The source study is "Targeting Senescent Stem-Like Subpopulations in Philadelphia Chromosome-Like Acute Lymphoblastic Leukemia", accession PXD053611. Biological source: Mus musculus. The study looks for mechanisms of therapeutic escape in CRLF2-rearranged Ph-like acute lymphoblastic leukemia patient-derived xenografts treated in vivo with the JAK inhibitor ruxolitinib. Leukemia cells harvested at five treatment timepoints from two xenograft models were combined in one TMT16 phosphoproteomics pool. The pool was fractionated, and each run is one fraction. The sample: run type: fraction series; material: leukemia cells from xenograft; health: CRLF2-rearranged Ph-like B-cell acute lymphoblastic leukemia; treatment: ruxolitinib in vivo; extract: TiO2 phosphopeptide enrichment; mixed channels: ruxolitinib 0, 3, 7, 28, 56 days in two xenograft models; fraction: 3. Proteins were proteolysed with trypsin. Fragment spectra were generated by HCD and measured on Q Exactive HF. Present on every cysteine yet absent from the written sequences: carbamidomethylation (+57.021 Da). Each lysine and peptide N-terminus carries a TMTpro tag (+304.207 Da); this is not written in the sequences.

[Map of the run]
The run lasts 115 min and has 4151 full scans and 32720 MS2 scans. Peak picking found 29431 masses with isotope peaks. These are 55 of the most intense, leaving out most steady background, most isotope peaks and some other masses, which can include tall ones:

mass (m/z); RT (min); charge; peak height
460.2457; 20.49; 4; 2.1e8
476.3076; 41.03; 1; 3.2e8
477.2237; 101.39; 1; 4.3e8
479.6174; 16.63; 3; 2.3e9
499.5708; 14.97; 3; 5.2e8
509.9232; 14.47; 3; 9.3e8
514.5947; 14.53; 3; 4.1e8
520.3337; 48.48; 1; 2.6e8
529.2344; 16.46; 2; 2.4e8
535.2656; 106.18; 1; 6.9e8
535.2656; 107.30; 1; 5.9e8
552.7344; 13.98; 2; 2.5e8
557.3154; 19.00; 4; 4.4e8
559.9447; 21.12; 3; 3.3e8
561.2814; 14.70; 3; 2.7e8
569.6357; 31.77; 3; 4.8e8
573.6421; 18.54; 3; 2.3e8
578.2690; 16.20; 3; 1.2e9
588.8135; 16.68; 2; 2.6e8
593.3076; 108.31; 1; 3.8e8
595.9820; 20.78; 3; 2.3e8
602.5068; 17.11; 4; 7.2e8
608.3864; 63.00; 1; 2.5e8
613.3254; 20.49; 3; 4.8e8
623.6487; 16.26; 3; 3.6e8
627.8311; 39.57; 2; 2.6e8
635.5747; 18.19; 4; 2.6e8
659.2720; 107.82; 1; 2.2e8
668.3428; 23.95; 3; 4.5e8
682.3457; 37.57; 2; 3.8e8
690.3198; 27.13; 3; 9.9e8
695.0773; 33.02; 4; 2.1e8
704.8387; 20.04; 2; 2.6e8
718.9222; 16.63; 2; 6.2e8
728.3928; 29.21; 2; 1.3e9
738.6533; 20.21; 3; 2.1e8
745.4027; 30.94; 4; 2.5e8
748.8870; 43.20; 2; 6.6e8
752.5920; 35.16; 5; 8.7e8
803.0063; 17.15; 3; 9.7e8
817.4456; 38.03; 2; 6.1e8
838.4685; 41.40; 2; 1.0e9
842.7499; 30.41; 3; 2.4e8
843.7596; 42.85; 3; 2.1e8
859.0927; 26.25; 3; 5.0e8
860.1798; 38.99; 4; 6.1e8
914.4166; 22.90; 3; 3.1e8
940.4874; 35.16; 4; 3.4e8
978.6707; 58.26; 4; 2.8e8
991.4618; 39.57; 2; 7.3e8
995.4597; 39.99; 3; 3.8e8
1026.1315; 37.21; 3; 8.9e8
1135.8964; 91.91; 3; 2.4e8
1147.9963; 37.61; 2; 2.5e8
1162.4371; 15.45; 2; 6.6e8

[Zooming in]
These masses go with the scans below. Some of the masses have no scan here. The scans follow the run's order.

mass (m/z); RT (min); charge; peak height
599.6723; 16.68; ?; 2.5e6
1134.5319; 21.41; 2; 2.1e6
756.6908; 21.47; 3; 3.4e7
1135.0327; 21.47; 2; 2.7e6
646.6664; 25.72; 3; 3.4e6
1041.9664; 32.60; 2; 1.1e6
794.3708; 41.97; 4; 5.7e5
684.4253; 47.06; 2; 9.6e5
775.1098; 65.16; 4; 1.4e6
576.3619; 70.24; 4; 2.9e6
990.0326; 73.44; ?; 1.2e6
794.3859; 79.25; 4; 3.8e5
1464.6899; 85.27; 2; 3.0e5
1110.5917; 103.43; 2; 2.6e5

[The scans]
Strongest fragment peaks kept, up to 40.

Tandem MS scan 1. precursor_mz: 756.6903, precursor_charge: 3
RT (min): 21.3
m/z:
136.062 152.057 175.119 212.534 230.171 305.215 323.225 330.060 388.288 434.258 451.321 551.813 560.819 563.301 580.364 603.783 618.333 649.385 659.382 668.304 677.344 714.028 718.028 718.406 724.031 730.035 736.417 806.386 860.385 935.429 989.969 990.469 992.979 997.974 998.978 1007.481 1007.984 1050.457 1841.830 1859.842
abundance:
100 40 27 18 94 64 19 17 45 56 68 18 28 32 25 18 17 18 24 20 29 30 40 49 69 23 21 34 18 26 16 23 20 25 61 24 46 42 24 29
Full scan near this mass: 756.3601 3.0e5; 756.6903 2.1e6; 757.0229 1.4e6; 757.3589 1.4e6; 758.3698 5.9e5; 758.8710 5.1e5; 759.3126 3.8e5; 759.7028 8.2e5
Leading candidate: EENEEDREVSS[Phospho]EK (fairly high, 85%); or EENEEDREVS[Phospho]SEK (very low, 10%)
The peaks do not settle the modification site.
Identified fragments for the leading candidate: y(1) (451.321); y(2) (580.364); b(1) (434.258); b(2) (563.301); b(3) (677.344); b(4) (806.386); b(5) (935.429); b(6) (1050.457); b(7)++ (603.783); b(8)++ (668.304); y(3)-H3PO4 (649.385); y(4)-H3PO4 (736.417); y(7)-H3PO4++ (560.819); y(8)-H3PO4++ (618.333); b(12)-H3PO4++ (860.385); prec-H3PO4+++ (724.031); whole tag (305.215)

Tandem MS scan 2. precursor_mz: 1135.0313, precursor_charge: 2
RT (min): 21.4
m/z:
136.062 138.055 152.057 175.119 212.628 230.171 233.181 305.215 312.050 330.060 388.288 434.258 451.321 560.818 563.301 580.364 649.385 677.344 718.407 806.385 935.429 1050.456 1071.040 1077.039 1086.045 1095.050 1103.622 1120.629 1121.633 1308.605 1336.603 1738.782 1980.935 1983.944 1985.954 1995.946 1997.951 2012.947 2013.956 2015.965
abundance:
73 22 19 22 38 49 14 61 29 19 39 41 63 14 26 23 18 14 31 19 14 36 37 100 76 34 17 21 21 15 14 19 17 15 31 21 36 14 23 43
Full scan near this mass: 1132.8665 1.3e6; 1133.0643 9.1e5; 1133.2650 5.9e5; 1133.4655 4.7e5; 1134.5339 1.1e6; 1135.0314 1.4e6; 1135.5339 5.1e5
Leading candidate: EENEEDREVSS[Phospho]EK picked at isotope +1 (fairly high, 85%); or EENEEDREVS[Phospho]SEK picked at isotope +1 (very low, 15%)
The peaks do not settle the modification site.
Identified fragments for the leading candidate: y(1) (451.321); y(2) (580.364); b(1) (434.258); b(2) (563.301); b(3) (677.344); b(4) (806.385); b(5) (935.429); b(6) (1050.456); y(3)-H3PO4 (649.385); y(7)-H3PO4 (1120.629); y(7)-H3PO4++ (560.818); whole tag (305.215); y(7)-H3PO4 iso1 (1121.633)

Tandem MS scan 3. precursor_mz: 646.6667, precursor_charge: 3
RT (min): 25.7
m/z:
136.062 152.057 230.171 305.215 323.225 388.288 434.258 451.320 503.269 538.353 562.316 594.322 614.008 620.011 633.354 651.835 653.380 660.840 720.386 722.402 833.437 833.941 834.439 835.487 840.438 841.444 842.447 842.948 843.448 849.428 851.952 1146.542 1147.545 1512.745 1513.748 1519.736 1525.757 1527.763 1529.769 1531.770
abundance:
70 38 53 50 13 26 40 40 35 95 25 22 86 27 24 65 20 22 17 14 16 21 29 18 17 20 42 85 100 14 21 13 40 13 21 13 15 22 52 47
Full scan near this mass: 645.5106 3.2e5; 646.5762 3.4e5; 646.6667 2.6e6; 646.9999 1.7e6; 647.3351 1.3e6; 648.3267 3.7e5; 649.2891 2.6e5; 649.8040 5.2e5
Leading candidate: EQASERLS[Phospho]DSK (high, 99%)
Identified fragments: y(1) (451.320); y(2) (538.353); y(3) (653.380); b(1) (434.258); b(2) (562.316); b(3) (633.354); b(4) (720.386); b(5) (849.428); b(6)++ (503.269); y(4)-H3PO4 (722.402); y(5)-H3PO4 (835.487); b(8)-H3PO4++ (594.322); b(9)-H3PO4++ (651.835); prec-H3PO4+++ (614.008); whole tag (305.215)

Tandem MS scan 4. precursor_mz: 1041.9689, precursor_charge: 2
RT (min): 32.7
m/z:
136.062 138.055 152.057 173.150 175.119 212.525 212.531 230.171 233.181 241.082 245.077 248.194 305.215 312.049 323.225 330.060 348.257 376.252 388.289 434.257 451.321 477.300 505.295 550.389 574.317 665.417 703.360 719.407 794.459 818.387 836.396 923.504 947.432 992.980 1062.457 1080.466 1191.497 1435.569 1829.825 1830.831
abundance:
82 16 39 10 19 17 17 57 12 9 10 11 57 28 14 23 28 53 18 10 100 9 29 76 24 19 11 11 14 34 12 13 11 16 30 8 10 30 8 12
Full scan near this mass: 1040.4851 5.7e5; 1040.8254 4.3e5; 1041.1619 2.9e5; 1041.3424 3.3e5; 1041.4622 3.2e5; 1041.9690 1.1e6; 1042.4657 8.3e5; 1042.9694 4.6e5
Leading candidate: AES[Phospho]EDEDEEDVK (high, 99%)
Identified fragments: y(1) (451.321); y(2) (550.389); y(3) (665.417); y(4) (794.459); y(5) (923.504); b(1) (376.252); b(2) (505.295); b(3)-H3PO4 (574.317); b(4)-H3PO4 (703.360); b(5)-H3PO4 (818.387); b(6)-H3PO4 (947.432); b(7)-H3PO4 (1062.457); b(8)-H3PO4 (1191.497); b(10)-H3PO4 (1435.569); a(1) (348.257); a(2) (477.300); prec-H3PO4++ (992.980); internal ED (245.077); whole tag (305.215)

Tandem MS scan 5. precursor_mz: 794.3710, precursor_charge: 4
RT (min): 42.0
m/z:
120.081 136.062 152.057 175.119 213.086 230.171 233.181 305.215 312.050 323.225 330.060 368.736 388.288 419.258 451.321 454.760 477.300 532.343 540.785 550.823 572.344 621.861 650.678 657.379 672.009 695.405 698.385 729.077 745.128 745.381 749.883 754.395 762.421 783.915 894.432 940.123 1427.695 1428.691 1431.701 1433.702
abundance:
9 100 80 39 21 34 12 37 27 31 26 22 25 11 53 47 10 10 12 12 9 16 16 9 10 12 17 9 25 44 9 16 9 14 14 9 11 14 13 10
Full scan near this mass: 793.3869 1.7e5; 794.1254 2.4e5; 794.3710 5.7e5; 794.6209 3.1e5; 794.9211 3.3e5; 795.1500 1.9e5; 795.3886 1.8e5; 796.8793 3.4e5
Leading candidate: TVRPEVNAAAS[Phospho]S[Phospho]DEVCDGDREK picked at isotope +1 (medium, 75%); or something unlisted (very low, 25%)
Identified fragments: y(1) (451.321); y(3)++ (368.736); y(5)++ (454.760); b(7)++ (550.823); b(9)++ (621.861); b(10)++ (657.379); whole tag (305.215)

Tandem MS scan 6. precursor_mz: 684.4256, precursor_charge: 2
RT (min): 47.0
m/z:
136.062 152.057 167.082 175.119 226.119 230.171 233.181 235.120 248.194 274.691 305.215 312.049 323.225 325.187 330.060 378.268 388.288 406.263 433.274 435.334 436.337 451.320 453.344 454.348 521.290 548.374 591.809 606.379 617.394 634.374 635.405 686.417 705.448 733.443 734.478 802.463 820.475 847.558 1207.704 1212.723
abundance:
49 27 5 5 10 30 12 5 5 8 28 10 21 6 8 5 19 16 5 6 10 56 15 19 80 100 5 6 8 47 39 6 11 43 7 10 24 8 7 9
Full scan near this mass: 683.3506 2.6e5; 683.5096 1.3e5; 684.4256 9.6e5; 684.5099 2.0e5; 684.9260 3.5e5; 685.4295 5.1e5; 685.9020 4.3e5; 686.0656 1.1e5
Leading candidate: TDLVSPK (high, 99%)
Identified fragments: y(1) (451.320); y(2) (548.374); y(3) (635.405); y(4) (734.478); y(5) (847.558); b(1) (406.263); b(2) (521.290); b(3) (634.374); b(4) (733.443); b(5) (820.475); y(3)-H2O (617.394); b(5)-H2O (802.463); a(1) (378.268); a(3) (606.379); a(4) (705.448); whole tag (305.215)

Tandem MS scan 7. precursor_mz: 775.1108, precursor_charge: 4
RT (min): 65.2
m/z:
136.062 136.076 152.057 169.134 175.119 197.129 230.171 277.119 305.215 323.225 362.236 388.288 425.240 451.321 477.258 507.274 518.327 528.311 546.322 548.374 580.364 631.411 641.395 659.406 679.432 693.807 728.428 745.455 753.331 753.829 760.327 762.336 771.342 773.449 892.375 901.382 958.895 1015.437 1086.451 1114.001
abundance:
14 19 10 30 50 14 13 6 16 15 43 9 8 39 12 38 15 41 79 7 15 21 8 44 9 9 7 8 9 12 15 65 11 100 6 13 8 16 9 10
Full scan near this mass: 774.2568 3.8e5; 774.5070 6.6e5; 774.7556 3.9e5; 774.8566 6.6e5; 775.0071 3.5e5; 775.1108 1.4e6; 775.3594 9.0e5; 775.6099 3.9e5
Leading candidate: GPSLNPVLDYDHGSRS[Phospho]QESGYYDR picked at isotope +1 (medium, 70%); or GPSLNPVLDYDHGS[Phospho]RSQESGYYDR picked at isotope +1 (very low, 25%)
The peaks do not settle the modification site.
Identified fragments for the leading candidate: y(1) (175.119); y(6) (760.327); b(1) (362.236); b(3) (546.322); b(4) (659.406); b(5) (773.449); y(9)-H3PO4 (1086.451); y(12)-H3PO4++ (693.807); y(13)-H3PO4++ (762.336); y(15)-H3PO4++ (901.382); y(16)-H3PO4++ (958.895); y(17)-H3PO4++ (1015.437); b(3)-H2O (528.311); b(4)-H2O (641.395); a(3) (518.327); a(4) (631.411); a(5) (745.455); internal PV-CO (169.134); internal PV (197.129); internal PVLD (425.240); Imm-Y (136.076); whole tag (305.215)

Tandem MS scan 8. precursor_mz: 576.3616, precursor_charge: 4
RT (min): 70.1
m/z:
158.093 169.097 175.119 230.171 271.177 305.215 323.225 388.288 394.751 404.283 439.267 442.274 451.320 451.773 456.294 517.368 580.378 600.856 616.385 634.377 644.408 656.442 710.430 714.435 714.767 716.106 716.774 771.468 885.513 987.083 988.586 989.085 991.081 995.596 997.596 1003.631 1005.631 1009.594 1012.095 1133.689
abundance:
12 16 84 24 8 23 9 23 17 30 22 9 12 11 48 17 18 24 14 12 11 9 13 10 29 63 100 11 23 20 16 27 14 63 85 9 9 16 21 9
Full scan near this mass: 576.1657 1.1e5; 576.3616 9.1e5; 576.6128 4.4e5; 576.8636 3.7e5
Leading candidate: VLRDNIQGITKPAIR (high, 99%)
Identified fragments: y(1) (175.119); y(4) (456.294); y(8)++ (580.378); y(9)++ (644.408); b(1) (404.283); b(2) (517.368); b(4)++ (394.751); b(5)++ (451.773); b(8)++ (600.856); b(11)+++ (616.385); y(1)-NH3 (158.093); y(2)-NH3 (271.177); y(4)-NH3 (439.267); b(3)-NH3 (656.442); b(4)-NH3 (771.468); b(5)-NH3 (885.513); internal PA (169.097); whole tag (305.215)

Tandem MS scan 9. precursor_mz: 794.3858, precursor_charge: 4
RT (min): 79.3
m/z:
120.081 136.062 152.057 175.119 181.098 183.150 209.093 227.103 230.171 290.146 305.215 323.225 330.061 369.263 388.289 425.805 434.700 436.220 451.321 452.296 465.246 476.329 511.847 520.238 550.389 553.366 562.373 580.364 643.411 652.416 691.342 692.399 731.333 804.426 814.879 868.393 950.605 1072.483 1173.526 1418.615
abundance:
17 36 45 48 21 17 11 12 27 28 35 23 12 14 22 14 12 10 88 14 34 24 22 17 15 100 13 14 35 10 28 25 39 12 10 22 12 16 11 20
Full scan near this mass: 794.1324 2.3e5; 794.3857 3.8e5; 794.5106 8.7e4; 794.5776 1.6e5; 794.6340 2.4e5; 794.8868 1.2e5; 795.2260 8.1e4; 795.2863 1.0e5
Leading candidate: KLTAT[Phospho]PT[Phospho]PLGGMTGFHM[Oxidation]QTEDR picked at isotope +1 (low, 40%); or KLTAT[Phospho]PTPLGGMT[Phospho]GFHM[Oxidation]QTEDR picked at isotope +1 (very low, 25%); or KLTAT[Phospho]PT[Phospho]PLGGM[Oxidation]TGFHMQTEDR picked at isotope +1 (very low, 15%); or KLTATPT[Phospho]PLGGMT[Phospho]GFHM[Oxidation]QTEDR picked at isotope +1 (very low, 5%); or something unlisted (very low, 15%)
The peaks do not settle the modification site.
Identified fragments for the leading candidate: y(1) (175.119); y(2) (290.146); y(4) (520.238); b(1)++ (369.263); b(2)++ (425.805); b(3)++ (476.329); b(4)++ (511.847); y(6)-CH4SO (731.333); y(7)-CH4SO (868.393); y(9)-CH4SO (1072.483); y(10)-CH4SO (1173.526); y(13)-CH4SO (1418.615); b(5)-H3PO4++ (553.366); b(7)-H3PO4++ (692.399); Imm-F (120.081); whole tag (305.215)

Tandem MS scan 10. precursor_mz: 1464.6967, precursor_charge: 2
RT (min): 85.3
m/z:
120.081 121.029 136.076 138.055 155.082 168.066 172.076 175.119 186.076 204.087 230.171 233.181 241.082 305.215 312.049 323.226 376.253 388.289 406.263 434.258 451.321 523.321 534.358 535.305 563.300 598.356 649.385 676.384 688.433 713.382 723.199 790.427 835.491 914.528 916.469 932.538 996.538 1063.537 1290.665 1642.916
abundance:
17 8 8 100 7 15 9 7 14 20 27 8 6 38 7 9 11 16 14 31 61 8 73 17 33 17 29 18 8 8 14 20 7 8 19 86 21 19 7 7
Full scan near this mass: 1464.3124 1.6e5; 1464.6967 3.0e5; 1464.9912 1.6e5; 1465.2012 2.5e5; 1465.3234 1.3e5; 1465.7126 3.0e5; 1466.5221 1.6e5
Leading candidate: EELNGS[Phospho]FLNQTEADPSVDM[Oxidation]K (fairly high, 90%); or EELNGSFLNQT[Phospho]EADPSVDM[Oxidation]K (very low, 10%)
The peaks do not settle the modification site.
Identified fragments for the leading candidate: y(1) (451.321); y(2) (598.356); y(3) (713.382); y(6) (996.538); b(1) (434.258); b(2) (563.300); b(3) (676.384); b(4) (790.427); y(2)-CH4SO (534.358); y(3)-CH4SO (649.385); y(5)-CH4SO (835.491); y(6)-CH4SO (932.538); b(6)-H3PO4 (916.469); b(7)-H3PO4 (1063.537); b(9)-H3PO4 (1290.665); a(1) (406.263); a(2) (535.305); Imm-F (120.081); whole tag (305.215)

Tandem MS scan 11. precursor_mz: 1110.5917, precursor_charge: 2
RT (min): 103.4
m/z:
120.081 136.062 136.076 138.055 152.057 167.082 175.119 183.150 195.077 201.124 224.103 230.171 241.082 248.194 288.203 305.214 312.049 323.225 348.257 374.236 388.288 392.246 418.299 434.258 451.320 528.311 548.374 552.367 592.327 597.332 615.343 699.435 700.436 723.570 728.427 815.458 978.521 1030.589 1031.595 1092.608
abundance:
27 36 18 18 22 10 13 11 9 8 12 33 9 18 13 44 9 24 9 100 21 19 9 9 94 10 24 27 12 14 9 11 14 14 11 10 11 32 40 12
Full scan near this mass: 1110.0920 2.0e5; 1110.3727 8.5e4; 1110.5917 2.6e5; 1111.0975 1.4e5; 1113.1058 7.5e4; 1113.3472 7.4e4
Leading candidate: S[Phospho]PGSISYLPSFFTK picked at isotope +1 (fairly high, 90%); or SPGS[Phospho]ISYLPSFFTK picked at isotope +1 (very low, 5%)
The peaks do not settle the modification site.
Identified fragments for the leading candidate: y(1) (451.320); y(2) (552.367); y(3) (699.435); y(6) (1030.589); b(3)-H3PO4 (528.311); b(4)-H3PO4 (615.343); b(5)-H3PO4 (728.427); b(6)-H3PO4 (815.458); b(7)-H3PO4 (978.521); Imm-F (120.081); Imm-Y (136.076); whole tag (305.214); y(3) iso1 (700.436); y(6) iso1 (1031.595)

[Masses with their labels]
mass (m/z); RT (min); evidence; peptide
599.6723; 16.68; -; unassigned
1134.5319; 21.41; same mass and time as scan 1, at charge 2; EENEEDREVSS[Phospho]EK (site uncertain)
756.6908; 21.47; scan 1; EENEEDREVSS[Phospho]EK (site uncertain)
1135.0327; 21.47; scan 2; EENEEDREVSS[Phospho]EK picked at isotope +1 (site uncertain)
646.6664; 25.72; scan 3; EQASERLS[Phospho]DSK
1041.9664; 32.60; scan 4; AES[Phospho]EDEDEEDVK
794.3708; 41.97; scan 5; TVRPEVNAAAS[Phospho]S[Phospho]DEVCDGDREK picked at isotope +1 (uncertain)
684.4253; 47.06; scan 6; TDLVSPK
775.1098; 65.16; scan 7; GPSLNPVLDYDHGSRS[Phospho]QESGYYDR picked at isotope +1 (site uncertain)
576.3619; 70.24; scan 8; VLRDNIQGITKPAIR
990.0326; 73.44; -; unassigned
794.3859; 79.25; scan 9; KLTAT[Phospho]PT[Phospho]PLGGMTGFHM[Oxidation]QTEDR picked at isotope +1 (site uncertain)
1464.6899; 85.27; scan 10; EELNGS[Phospho]FLNQTEADPSVDM[Oxidation]K (site uncertain)
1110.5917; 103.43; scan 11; S[Phospho]PGSISYLPSFFTK picked at isotope +1 (site uncertain)